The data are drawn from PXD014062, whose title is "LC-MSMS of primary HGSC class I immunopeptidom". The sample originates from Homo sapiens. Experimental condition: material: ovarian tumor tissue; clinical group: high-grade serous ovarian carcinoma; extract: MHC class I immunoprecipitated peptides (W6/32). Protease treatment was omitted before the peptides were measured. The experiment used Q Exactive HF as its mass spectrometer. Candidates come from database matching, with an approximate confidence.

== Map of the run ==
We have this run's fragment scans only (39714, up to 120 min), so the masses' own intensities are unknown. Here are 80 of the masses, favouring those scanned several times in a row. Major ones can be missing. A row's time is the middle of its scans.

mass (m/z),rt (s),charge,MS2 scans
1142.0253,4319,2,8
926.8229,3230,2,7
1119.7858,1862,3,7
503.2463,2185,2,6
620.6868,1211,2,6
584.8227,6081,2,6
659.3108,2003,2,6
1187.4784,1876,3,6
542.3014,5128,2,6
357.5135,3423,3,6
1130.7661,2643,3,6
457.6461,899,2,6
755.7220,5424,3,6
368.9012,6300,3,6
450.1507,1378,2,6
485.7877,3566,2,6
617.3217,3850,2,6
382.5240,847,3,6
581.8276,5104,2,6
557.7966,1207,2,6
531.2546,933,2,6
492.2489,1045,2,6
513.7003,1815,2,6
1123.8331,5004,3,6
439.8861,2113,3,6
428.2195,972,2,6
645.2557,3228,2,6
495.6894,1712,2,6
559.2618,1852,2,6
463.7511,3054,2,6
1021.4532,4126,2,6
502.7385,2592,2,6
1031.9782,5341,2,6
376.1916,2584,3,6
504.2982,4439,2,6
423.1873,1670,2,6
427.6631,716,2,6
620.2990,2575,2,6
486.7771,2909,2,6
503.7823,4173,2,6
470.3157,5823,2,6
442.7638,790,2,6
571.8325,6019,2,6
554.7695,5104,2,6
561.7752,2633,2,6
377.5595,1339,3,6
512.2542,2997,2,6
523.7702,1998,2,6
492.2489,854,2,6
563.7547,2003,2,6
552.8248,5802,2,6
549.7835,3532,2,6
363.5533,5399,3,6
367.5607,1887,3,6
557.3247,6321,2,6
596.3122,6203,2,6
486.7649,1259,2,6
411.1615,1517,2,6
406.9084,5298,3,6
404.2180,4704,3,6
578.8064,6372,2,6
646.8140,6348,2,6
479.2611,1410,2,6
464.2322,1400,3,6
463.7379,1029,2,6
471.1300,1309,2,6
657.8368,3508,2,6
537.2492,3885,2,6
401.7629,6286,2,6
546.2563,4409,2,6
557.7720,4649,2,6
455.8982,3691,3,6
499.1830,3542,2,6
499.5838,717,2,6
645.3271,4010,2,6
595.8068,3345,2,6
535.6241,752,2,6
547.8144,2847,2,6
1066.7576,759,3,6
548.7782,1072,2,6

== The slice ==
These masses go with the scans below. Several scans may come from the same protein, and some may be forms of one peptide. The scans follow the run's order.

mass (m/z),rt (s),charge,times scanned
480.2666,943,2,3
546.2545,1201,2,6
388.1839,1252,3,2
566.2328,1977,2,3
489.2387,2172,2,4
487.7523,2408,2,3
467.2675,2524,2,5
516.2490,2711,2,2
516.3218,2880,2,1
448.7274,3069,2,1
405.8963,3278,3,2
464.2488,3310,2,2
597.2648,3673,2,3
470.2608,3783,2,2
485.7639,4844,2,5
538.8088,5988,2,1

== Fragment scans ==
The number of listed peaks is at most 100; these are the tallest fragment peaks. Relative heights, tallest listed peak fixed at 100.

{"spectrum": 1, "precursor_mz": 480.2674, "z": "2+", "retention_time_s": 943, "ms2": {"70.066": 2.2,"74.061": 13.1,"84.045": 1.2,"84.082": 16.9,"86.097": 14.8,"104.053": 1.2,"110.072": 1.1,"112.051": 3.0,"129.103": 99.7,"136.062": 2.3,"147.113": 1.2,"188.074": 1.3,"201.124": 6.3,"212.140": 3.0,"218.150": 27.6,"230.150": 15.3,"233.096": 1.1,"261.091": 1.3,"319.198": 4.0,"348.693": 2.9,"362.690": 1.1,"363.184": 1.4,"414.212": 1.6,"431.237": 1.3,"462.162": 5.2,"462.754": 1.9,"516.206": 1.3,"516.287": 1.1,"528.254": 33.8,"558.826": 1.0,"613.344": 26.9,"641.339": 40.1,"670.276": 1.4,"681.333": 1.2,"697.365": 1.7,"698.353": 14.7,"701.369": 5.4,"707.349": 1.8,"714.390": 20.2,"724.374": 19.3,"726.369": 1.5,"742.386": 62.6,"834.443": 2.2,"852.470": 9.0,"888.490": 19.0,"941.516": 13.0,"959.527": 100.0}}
Fragment annotation:
y2+ 218.150
y3+ 319.198
b4+ 414.212
b5+ 528.254
b6+ 641.339
b7+ 742.386
y2-NH3+ 201.124
b7-H2O+ 724.374
b7-H2O++ 362.690
b7-NH3++ 363.184
b8-H2O+ 852.470
a6+ 613.344
a7+ 714.390
precursor+ 959.527
T immonium 74.061
E-H2O immonium 84.045
K-NH3 immonium 84.082
L/I immonium 86.097
Likeliest peptide: REAGNLTKA [0.99]

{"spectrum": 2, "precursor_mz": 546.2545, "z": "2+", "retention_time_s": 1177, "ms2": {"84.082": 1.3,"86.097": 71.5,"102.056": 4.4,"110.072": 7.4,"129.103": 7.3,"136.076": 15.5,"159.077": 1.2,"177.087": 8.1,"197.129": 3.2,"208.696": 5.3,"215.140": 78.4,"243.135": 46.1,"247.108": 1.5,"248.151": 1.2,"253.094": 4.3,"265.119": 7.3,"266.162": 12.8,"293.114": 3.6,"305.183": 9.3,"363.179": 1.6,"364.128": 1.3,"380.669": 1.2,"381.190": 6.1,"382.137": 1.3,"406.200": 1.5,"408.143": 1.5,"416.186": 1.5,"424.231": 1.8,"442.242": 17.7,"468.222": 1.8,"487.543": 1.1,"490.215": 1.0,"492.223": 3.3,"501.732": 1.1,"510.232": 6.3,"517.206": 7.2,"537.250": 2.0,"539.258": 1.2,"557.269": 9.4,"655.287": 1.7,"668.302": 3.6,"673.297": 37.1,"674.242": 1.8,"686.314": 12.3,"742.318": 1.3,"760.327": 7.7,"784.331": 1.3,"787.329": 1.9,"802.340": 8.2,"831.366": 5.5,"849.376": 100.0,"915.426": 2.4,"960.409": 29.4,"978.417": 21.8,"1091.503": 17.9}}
Fragment annotation:
y2+ 177.087
y3+ 305.183
y4+ 442.242
y5+ 557.269
y6+ 686.314
y7+ 849.376
y8+ 978.417
b2+ 243.135
b3+ 406.200
b6+ 787.329
b7+ 915.426
b8++ 501.732
y2-H2O+ 159.077
y4-H2O+ 424.231
y5-H2O+ 539.258
y6-H2O+ 668.302
y7-H2O+ 831.366
y7-H2O++ 416.186
y8-H2O+ 960.409
a2+ 215.140
precursor-H2O++ 537.250
precursor+ 1091.503
int(DH) 253.094
int(EY-CO) 265.119
int(HK) 266.162
int(EY) 293.114
int(EDH-H2O) 364.128
int(DHK) 381.190
int(EDH) 382.137
int(YED) 408.143
int(DHKS) 468.222
int(EDHK) 510.232
K-NH3 immonium 84.082
L/I immonium 86.097
E immonium 102.056
H immonium 110.072
Y immonium 136.076
Likeliest peptide: LEYEDHKSA [0.99]

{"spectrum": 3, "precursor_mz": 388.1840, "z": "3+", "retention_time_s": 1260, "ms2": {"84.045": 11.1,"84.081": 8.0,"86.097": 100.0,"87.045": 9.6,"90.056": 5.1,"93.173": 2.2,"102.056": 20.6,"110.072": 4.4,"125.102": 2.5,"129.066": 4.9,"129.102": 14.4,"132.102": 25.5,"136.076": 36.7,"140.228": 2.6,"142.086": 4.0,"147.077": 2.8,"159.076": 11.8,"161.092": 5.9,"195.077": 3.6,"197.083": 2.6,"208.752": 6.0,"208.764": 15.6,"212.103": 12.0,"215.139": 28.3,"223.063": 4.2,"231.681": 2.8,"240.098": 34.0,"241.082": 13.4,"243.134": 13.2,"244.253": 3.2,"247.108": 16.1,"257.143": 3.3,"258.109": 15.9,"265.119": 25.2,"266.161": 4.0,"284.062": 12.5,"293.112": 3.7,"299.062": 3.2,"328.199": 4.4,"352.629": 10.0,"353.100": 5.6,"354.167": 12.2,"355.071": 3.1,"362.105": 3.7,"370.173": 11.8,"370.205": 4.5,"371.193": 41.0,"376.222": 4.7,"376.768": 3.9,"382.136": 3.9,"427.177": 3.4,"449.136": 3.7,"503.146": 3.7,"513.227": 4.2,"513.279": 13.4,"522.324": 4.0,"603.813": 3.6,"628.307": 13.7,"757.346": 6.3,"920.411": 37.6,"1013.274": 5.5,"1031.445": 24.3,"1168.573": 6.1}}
Relative to scan 2, this peptide measures about 71.04 Da heavier. Shared peaks include scan 2's b2+. Shifted by that mass: that scan's y3+ to 376.222 (y4+ here), y4+ to 513.279 (y5+ here), y5+ to 628.307 (y6+ here), y6+ to 757.346 (y7+ here), y7+ to 920.411 (y8+ here).
Fragment annotation:
y1+ 90.056
y2+ 161.092
y4+ 376.222
y5+ 513.279
y5++ 257.143
y6+ 628.307
y7+ 757.346
y8+ 920.411
b2+ 243.134
y7-H2O++ 370.173
y9-H2O+ 1031.445
a2+ 215.139
int(SA) 159.076
int(EY-CO) 265.119
int(HK) 266.161
int(EY) 293.112
int(EDH) 382.136
E-H2O immonium 84.045
K-NH3 immonium 84.081
L/I immonium 86.097
E immonium 102.056
H immonium 110.072
Y immonium 136.076
Likeliest peptide: LEYEDHKSAA [0.99]

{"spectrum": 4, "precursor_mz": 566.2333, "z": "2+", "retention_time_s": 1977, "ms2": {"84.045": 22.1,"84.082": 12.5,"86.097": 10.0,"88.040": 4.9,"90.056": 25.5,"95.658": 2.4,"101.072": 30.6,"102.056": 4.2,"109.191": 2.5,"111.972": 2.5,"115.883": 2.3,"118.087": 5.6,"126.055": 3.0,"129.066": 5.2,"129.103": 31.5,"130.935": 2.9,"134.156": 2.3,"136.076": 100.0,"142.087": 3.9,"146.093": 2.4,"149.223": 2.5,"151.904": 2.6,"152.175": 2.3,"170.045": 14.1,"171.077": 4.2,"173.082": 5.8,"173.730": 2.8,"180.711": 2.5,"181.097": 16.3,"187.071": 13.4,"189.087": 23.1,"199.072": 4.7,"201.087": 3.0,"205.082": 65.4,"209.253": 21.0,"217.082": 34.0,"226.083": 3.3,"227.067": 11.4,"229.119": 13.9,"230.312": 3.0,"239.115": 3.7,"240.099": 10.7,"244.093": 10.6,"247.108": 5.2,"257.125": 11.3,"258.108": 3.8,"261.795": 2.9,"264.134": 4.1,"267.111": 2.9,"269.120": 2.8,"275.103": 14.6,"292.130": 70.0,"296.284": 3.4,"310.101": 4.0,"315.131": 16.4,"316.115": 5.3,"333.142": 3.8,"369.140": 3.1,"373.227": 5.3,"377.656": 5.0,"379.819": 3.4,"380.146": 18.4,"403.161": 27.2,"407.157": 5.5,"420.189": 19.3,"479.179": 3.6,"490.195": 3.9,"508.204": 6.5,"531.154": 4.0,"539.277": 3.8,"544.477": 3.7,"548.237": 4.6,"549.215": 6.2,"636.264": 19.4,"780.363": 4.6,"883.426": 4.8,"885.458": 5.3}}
Fragment annotation:
y1+ 90.056
y2+ 205.082
y3+ 333.142
b2+ 217.082
b3+ 380.146
b4+ 508.204
b5+ 636.264
y2-H2O+ 187.071
y3-H2O+ 315.131
y3-NH3+ 316.115
y4-NH3+ 479.179
b2-H2O+ 199.072
b4-H2O+ 490.195
a2+ 189.087
int(YQD) 407.157
int(YQQ) 420.189
E-H2O immonium 84.045
D immonium 88.040
Q immonium 101.072
E immonium 102.056
Y immonium 136.076
Likeliest peptide: SEYQQYQDA [0.99]

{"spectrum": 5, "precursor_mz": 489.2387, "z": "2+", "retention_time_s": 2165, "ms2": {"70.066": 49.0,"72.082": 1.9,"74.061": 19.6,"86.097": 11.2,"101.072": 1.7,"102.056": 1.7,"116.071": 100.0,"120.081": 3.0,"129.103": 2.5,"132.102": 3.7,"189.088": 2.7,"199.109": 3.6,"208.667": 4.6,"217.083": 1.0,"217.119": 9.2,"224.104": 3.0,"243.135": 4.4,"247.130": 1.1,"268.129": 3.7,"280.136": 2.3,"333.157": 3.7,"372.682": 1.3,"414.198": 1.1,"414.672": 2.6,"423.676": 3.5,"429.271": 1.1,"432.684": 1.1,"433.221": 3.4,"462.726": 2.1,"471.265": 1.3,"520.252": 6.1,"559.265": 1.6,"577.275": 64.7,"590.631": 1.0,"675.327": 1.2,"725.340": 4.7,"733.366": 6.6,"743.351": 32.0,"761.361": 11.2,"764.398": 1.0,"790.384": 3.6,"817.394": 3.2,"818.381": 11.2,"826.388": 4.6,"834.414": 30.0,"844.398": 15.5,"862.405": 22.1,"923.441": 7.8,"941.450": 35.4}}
Fragment annotation:
y1+ 116.071
y2+ 217.119
b3+ 433.221
b4+ 520.252
b5+ 577.275
b7+ 761.361
b8+ 862.405
y2-H2O+ 199.109
b5-H2O+ 559.265
b5-H2O++ 280.136
b7-H2O+ 743.351
b8-H2O+ 844.398
a7+ 733.366
a8+ 834.414
int(ST) 189.088
P immonium 70.066
T immonium 74.061
E immonium 102.056
F immonium 120.081
Likeliest peptide: REFSGPSTP [0.99]

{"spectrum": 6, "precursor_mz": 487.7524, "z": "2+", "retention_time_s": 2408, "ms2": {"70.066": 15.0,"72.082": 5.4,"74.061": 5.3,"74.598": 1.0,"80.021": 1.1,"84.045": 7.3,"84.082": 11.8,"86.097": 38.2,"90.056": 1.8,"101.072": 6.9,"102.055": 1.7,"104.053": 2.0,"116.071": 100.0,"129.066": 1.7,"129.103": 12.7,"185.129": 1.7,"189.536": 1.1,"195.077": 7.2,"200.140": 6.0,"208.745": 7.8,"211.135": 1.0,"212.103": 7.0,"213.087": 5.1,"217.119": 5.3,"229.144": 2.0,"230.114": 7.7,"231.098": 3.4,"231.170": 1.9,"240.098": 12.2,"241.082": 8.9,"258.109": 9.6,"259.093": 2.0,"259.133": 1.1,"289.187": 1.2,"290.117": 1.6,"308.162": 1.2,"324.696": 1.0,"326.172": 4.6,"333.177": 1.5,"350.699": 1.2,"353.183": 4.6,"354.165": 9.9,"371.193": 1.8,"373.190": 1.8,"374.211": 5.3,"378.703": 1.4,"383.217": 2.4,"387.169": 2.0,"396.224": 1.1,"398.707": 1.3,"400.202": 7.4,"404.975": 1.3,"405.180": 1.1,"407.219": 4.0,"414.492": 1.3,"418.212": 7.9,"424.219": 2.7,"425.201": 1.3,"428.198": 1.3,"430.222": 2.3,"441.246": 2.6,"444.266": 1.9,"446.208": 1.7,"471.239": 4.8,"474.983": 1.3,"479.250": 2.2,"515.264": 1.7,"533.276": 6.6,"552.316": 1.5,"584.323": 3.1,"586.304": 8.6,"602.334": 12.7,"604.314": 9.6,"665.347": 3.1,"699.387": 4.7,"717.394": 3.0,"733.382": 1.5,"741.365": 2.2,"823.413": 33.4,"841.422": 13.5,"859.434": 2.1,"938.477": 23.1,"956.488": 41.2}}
Fragment annotation:
y1+ 116.071
y2+ 217.119
y4+ 405.180
y5+ 533.276
y6+ 604.314
y7+ 717.394
b2+ 258.109
b3+ 371.193
b8+ 859.434
b8++ 430.222
y4-H2O+ 387.169
y5-H2O+ 515.264
y6-H2O+ 586.304
y7-H2O+ 699.387
b2-H2O+ 240.098
b2-NH3+ 241.082
b3-H2O+ 353.183
b3-NH3+ 354.165
b4-H2O+ 424.219
b4-NH3+ 425.201
b5-H2O+ 552.316
b7-NH3+ 741.365
b8-H2O+ 841.422
a1+ 101.072
a2+ 230.114
int(IA) 185.129
int(AK) 200.140
int(MGT) 290.117
int(KMGT) 418.212
int(IAKM) 444.266
P immonium 70.066
T immonium 74.061
E-H2O immonium 84.045
K-NH3 immonium 84.082
L/I immonium 86.097
E immonium 102.055
M immonium 104.053
Likeliest peptide: QEIAKMGTP [0.99]

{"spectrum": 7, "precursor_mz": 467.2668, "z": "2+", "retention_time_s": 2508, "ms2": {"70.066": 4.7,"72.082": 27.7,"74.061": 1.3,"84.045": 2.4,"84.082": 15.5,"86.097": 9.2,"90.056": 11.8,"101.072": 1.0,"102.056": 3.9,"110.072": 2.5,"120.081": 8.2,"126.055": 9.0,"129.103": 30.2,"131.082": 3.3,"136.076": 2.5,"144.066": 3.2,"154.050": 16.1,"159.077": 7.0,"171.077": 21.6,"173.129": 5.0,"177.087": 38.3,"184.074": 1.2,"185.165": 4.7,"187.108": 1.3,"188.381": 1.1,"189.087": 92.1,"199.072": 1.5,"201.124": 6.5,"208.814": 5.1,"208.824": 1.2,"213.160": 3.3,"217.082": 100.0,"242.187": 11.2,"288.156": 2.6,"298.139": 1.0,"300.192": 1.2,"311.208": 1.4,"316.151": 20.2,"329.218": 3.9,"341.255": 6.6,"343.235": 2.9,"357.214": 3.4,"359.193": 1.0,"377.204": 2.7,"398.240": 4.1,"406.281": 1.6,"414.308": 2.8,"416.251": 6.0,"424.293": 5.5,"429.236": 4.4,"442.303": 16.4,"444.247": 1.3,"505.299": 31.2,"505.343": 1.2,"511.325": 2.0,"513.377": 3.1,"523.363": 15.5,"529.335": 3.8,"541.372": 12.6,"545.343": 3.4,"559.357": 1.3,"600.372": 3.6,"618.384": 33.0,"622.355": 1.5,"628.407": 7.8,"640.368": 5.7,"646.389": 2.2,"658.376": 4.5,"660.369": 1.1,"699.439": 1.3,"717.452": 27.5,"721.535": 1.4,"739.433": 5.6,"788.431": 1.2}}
Fragment annotation:
y1+ 90.056
y2+ 177.087
y4+ 377.204
y5+ 505.299
y6+ 618.384
y7+ 717.452
b2+ 217.082
b3+ 316.151
b4+ 429.236
b6+ 658.376
y2-H2O+ 159.077
y4-H2O+ 359.193
y6-H2O+ 600.372
y7-H2O+ 699.439
b2-H2O+ 199.072
b3-H2O+ 298.139
b6-H2O+ 640.368
b7-H2O+ 739.433
a2+ 189.087
a3+ 288.156
int(TV-CO) 173.129
int(VL-CO) 185.165
int(VS) 187.108
int(TV) 201.124
int(VL) 213.160
int(LK) 242.187
int(KTV-H2O) 311.208
int(KTV) 329.218
int(VLK) 341.255
int(LKT) 343.235
int(KTVS) 416.251
int(VLKT) 442.303
V immonium 72.082
T immonium 74.061
E-H2O immonium 84.045
K-NH3 immonium 84.082
L/I immonium 86.097
E immonium 102.056
Likeliest peptide: SEVLKTVSA [0.99]

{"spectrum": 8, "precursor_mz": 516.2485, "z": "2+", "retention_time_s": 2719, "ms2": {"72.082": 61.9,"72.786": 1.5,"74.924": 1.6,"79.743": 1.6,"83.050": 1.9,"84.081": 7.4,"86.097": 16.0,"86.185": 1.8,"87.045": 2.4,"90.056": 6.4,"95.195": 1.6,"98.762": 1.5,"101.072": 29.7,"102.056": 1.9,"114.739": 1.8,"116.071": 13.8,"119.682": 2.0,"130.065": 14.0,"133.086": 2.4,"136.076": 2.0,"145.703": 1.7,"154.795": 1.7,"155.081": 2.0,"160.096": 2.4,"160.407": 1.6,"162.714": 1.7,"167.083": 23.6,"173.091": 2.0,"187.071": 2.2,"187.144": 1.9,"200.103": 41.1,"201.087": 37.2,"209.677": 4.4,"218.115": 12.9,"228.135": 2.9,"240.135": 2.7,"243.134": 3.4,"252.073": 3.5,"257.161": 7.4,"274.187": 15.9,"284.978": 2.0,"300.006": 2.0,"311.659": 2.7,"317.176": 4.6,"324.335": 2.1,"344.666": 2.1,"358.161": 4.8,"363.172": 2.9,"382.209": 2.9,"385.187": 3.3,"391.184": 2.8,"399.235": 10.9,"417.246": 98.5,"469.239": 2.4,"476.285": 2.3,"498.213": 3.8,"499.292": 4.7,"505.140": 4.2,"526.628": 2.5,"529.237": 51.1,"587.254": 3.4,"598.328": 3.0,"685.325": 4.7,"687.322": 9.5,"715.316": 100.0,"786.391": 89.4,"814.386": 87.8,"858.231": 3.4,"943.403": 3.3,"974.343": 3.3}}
Fragment annotation:
y1+ 90.056
y2+ 218.115
b2+ 201.087
b5+ 529.237
b6+ 715.316
b6++ 358.161
b7+ 814.386
y2-H2O+ 200.103
a2+ 173.091
a6+ 687.322
a7+ 786.391
int(VQ) 228.135
V immonium 72.082
Q immonium 101.072
E immonium 102.056
Likeliest peptide: AERGDWVQA [0.98]

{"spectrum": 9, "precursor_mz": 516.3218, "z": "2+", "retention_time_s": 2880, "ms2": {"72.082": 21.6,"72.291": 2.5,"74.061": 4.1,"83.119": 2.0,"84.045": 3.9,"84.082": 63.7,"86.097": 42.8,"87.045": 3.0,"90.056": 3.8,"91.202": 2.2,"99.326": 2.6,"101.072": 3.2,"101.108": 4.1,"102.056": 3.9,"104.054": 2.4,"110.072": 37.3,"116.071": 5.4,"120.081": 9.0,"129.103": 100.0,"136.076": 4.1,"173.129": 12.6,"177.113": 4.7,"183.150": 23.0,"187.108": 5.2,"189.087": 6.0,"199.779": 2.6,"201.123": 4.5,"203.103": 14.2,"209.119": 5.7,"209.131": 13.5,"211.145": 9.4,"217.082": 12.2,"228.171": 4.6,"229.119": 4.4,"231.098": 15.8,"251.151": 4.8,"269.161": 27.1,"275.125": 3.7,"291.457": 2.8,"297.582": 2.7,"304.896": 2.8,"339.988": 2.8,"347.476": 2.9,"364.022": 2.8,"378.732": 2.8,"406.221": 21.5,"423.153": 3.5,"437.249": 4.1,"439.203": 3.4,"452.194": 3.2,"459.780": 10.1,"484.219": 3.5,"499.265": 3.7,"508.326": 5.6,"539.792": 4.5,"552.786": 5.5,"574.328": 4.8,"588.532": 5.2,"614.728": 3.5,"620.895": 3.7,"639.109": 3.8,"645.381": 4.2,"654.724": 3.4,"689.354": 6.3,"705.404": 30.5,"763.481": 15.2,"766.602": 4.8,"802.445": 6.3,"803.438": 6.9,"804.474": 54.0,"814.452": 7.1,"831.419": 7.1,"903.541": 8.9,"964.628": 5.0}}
Fragment annotation:
y2+ 269.161
y3+ 406.221
y6+ 705.404
y7+ 804.474
y8+ 903.541
b2+ 228.171
b7+ 763.481
y2-H2O+ 251.151
b2-NH3+ 211.145
a1+ 101.108
int(SVLH) 437.249
V immonium 72.082
K-NH3 immonium 84.082
L/I immonium 86.097
H immonium 110.072
Likeliest peptide: KVVSVLHHL [0.99]

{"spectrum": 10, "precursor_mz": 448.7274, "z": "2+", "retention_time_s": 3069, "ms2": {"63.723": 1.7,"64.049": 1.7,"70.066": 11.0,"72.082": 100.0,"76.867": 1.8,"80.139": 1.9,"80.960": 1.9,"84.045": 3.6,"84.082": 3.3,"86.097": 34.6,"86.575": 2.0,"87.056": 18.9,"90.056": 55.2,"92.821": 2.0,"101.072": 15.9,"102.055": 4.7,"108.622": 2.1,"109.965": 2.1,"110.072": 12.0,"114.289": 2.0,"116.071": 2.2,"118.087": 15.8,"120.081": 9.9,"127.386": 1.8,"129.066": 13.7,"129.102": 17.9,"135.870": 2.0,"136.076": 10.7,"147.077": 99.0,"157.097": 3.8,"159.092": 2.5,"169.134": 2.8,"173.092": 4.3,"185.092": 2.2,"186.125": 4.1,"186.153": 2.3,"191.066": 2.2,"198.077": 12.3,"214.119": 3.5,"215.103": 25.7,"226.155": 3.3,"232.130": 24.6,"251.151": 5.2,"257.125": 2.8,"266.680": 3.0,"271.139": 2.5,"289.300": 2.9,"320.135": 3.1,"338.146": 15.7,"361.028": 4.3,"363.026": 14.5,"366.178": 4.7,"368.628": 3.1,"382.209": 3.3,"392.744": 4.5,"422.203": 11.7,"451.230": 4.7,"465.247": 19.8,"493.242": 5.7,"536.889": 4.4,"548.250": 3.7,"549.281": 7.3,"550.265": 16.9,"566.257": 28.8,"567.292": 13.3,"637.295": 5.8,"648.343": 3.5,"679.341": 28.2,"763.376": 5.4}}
Fragment annotation:
y1+ 90.056
y2+ 147.077
b3+ 338.146
b4+ 451.230
b5+ 566.257
b6+ 679.341
y2-H2O+ 129.066
b3-H2O+ 320.135
b5-H2O+ 548.250
a2+ 173.092
int(HLD) 366.178
E-H2O immonium 84.045
L/I immonium 86.097
E immonium 102.055
H immonium 110.072
Likeliest peptide: AEHLDLAGA [0.99]

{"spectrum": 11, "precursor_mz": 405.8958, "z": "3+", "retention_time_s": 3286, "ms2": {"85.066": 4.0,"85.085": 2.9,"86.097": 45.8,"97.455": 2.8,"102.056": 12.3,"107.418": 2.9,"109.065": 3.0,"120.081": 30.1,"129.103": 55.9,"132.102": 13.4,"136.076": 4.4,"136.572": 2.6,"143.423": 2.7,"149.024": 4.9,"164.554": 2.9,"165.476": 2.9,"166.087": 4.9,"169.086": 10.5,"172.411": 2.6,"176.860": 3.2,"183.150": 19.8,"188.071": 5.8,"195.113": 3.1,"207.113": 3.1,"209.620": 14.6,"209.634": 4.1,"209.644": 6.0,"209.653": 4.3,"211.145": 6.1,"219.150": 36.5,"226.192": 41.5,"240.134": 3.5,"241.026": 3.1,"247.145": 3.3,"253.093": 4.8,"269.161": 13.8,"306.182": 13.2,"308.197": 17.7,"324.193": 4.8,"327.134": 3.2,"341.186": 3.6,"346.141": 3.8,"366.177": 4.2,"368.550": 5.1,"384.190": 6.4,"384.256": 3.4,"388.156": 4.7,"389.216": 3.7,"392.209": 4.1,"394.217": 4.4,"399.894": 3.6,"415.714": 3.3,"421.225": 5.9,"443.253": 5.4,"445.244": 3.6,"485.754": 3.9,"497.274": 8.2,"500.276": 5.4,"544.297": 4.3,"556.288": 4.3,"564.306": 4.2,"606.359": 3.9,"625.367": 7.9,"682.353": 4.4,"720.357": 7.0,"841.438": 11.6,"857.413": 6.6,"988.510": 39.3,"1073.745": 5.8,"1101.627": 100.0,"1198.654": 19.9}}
Fragment annotation:
y1+ 132.102
y2+ 269.161
y3+ 384.190
y4+ 497.274
y5+ 625.367
y7+ 841.438
y7++ 421.225
y8+ 988.510
y9++ 544.297
y3-H2O+ 366.177
y4-H2O++ 240.134
y8-H2O++ 485.754
b2-NH3+ 211.145
b4-NH3+ 445.244
precursor-H2O+++ 399.894
L/I immonium 86.097
E immonium 102.056
F immonium 120.081
Likeliest peptide: KVFSEKLDHL [0.99]

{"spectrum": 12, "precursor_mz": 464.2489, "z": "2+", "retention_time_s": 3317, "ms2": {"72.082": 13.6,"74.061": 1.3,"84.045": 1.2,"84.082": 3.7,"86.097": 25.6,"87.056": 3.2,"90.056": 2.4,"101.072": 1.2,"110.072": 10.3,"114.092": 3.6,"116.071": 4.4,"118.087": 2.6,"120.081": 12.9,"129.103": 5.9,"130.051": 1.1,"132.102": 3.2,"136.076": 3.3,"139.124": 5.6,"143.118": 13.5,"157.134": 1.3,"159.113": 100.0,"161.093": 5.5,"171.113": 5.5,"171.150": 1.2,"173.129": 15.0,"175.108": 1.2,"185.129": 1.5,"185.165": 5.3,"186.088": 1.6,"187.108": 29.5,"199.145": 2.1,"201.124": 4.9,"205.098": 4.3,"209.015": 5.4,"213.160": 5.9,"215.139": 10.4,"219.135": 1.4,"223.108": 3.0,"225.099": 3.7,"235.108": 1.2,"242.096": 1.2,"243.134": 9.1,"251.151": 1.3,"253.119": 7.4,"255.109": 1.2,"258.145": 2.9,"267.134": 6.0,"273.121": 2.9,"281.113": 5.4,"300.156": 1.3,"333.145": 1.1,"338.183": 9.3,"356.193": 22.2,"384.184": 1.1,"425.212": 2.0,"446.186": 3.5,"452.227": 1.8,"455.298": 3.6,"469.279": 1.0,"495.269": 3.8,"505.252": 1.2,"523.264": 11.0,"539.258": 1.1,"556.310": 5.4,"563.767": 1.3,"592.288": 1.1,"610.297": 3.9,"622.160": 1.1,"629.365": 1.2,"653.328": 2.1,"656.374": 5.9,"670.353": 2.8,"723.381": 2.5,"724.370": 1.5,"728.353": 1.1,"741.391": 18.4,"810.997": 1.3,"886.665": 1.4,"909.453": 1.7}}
Fragment annotation:
y1+ 132.102
y2+ 219.135
y3+ 356.193
y4+ 469.279
y5+ 556.310
y6+ 670.353
y7+ 741.391
b2+ 187.108
b3+ 258.145
y1-H2O+ 114.092
y2-H2O+ 201.124
y3-H2O+ 338.183
y6-NH3+ 653.328
y7-H2O+ 723.381
y7-NH3+ 724.370
a2+ 159.113
int(VA-CO) 143.118
int(VA) 171.113
int(AN) 186.088
int(HS) 225.099
int(IH) 251.151
int(ANS-H2O) 255.109
int(ANS) 273.121
int(SIHS) 425.212
int(NSIH) 452.227
V immonium 72.082
L/I immonium 86.097
N immonium 87.056
H immonium 110.072
Likeliest peptide: SVANSIHSL [0.99]

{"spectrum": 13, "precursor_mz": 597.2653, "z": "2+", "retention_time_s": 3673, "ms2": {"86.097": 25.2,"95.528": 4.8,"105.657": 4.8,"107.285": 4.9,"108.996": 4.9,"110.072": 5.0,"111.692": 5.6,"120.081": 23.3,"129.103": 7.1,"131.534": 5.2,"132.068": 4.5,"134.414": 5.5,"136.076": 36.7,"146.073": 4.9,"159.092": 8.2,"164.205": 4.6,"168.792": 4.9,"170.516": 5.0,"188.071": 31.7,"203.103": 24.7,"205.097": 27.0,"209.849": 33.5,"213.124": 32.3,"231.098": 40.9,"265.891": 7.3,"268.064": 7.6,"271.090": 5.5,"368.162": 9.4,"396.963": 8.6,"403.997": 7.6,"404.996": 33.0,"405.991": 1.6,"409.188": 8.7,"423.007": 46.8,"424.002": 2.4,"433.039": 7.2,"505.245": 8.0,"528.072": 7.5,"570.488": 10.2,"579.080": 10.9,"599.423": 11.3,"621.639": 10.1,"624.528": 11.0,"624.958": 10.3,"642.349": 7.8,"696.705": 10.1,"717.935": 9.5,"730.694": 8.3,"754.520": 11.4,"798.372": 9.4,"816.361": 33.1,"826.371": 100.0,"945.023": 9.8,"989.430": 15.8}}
Fragment annotation:
y1+ 205.097
y6+ 826.371
b2+ 231.098
b3+ 368.162
b8+ 989.430
a2+ 203.103
H immonium 110.072
Y immonium 136.076
W immonium 159.092
Likeliest peptide: TEHSQYKDW [0.80]

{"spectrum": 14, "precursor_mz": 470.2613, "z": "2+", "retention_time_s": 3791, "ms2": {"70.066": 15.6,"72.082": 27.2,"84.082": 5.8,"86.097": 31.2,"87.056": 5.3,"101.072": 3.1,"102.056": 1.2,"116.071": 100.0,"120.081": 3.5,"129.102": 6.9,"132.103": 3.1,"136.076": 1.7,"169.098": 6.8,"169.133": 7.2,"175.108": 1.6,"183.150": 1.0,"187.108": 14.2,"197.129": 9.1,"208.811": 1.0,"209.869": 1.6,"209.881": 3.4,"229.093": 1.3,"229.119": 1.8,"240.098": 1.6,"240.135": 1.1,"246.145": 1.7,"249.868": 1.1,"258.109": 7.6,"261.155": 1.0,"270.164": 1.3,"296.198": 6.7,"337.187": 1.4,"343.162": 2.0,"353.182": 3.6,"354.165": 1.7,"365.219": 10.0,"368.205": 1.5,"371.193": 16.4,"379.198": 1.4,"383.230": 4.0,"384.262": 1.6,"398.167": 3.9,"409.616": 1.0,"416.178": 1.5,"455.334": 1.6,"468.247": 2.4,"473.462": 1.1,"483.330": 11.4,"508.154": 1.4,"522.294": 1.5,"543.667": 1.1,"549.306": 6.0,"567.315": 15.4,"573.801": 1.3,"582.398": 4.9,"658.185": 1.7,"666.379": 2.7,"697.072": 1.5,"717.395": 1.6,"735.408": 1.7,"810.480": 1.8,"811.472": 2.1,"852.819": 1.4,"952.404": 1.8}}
Fragment annotation:
y1+ 116.071
y2+ 187.108
b2+ 258.109
b3+ 371.193
b4+ 468.247
b5+ 567.315
b6+ 666.379
y2-H2O+ 169.098
b2-H2O+ 240.098
b3-H2O+ 353.182
b3-NH3+ 354.165
b5-H2O+ 549.306
b7-H2O+ 735.408
a1+ 101.072
int(PV-CO) 169.133
int(PV) 197.129
int(PVV) 296.198
int(PVVS) 383.230
P immonium 70.066
V immonium 72.082
L/I immonium 86.097
E immonium 102.056
Likeliest peptide: QEIPVVSAP [0.99]

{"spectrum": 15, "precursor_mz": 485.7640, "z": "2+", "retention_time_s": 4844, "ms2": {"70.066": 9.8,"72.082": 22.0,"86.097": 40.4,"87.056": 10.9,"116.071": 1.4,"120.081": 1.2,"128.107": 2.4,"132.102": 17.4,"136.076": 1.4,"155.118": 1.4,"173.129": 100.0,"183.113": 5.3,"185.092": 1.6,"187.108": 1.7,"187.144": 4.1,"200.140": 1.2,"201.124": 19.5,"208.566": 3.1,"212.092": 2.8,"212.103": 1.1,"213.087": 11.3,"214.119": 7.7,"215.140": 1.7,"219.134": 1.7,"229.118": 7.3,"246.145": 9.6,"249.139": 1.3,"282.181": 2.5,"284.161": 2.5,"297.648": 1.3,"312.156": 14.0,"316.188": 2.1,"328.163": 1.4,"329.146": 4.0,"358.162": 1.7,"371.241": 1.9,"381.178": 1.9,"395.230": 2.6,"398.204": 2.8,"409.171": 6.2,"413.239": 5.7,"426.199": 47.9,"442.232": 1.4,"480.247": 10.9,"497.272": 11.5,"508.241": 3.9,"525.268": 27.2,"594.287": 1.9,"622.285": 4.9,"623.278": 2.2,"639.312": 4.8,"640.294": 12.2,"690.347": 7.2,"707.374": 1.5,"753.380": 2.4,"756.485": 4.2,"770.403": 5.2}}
Fragment annotation:
y1+ 132.102
y2+ 246.145
y7+ 770.403
b2+ 201.124
y2-NH3+ 229.118
y4-NH3+ 442.232
y7-NH3+ 753.380
b2-H2O+ 183.113
b7-H2O+ 707.374
a2+ 173.129
int(PD-CO) 185.092
int(PD) 213.087
int(VN) 214.119
int(PDV) 312.156
int(NVN) 328.163
int(DVN) 329.146
int(PDVN) 426.199
int(PDVNV) 525.268
int(PDVNVN) 639.312
P immonium 70.066
V immonium 72.082
L/I immonium 86.097
N immonium 87.056
Likeliest peptide: SIPDVNVNL [0.90]

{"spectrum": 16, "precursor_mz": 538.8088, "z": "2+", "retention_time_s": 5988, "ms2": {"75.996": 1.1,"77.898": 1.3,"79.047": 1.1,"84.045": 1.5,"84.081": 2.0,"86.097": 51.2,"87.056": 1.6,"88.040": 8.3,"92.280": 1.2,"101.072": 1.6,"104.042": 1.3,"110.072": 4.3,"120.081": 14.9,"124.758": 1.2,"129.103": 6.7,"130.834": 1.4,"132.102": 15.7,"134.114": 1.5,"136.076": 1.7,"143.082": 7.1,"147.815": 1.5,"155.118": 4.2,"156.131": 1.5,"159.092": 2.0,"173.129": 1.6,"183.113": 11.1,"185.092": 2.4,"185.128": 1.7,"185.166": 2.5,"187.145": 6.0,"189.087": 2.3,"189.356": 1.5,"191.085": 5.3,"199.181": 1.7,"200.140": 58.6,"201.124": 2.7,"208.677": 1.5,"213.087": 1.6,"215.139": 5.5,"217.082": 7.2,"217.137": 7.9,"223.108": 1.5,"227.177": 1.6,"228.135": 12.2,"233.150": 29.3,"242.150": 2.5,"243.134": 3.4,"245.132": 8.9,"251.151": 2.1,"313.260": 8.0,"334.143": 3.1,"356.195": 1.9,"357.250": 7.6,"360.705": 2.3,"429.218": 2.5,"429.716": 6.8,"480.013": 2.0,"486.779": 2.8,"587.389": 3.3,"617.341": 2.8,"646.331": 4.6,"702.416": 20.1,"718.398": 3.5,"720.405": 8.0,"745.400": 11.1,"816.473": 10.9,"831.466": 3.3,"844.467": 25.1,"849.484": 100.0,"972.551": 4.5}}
Fragment annotation:
y1+ 132.102
y2+ 233.150
y5+ 587.389
y6+ 702.416
y7+ 849.484
b2+ 228.135
b5+ 646.331
b6+ 745.400
b7+ 844.467
y2-H2O+ 215.139
y7-H2O+ 831.466
a1+ 87.056
a2+ 200.140
a7+ 816.473
int(VT-CO) 173.129
int(VT-H2O) 183.113
int(VT) 201.124
L/I immonium 86.097
D immonium 88.040
F immonium 120.081
Likeliest peptide: NLFDRVVTL [0.99]

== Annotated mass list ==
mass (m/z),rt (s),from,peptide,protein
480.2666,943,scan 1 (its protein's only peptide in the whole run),REAGNLTKA,SSNA1 (rests on one peptide)
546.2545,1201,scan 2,LEYEDHKSA,HNRNPR
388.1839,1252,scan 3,LEYEDHKSAA,HNRNPR
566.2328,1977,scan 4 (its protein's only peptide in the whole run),SEYQQYQDA,TUBB (or a close relative) (rests on one peptide)
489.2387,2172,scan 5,REFSGPSTP,AHNAK
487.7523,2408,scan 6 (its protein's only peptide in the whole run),QEIAKMGTP,SF3B2 (rests on one peptide)
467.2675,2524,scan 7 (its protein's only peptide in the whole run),SEVLKTVSA,GLB1L2 (rests on one peptide)
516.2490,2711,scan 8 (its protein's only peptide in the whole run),AERGDWVQA,DOK2 (rests on one peptide)
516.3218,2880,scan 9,KVVSVLHHL,PPFIBP1
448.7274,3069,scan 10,AEHLDLAGA,PPFIBP1
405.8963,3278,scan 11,KVFSEKLDHL,RNF123
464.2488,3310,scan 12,SVANSIHSL,ATP6AP2
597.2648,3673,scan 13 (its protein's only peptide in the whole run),TEHSQYKDW (uncertain),"TTC8, if the peptide is right (rests on one peptide)"
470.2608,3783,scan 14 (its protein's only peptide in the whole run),QEIPVVSAP,HERPUD1 (rests on one peptide)
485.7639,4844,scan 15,SIPDVNVNL,AHNAK
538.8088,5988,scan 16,NLFDRVVTL,RNF123

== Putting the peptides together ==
- Scans 2 and 3: 2 peptides of Heterogeneous nuclear ribonucleoprotein R (HNRNPR, O43390). These scans cover residues 294-303 of its 633 residues.
- Scans 5 and 15: 2 peptides of Neuroblast differentiation-associated protein AHNAK (AHNAK, Q09666). These scans cover residues 5195-5203 and 5787-5795 of its 5890 residues.
- Scans 9 and 10: 2 peptides of Liprin-beta-1 (PPFIBP1, Q86W92). These scans cover residues 552-560 and 762-770 of its 1011 residues.
- Scans 11 and 16: 2 peptides of E3 ubiquitin-protein ligase RNF123 (RNF123, Q5XPI4). These scans cover residues 809-818 and 1127-1135 of its 1314 residues.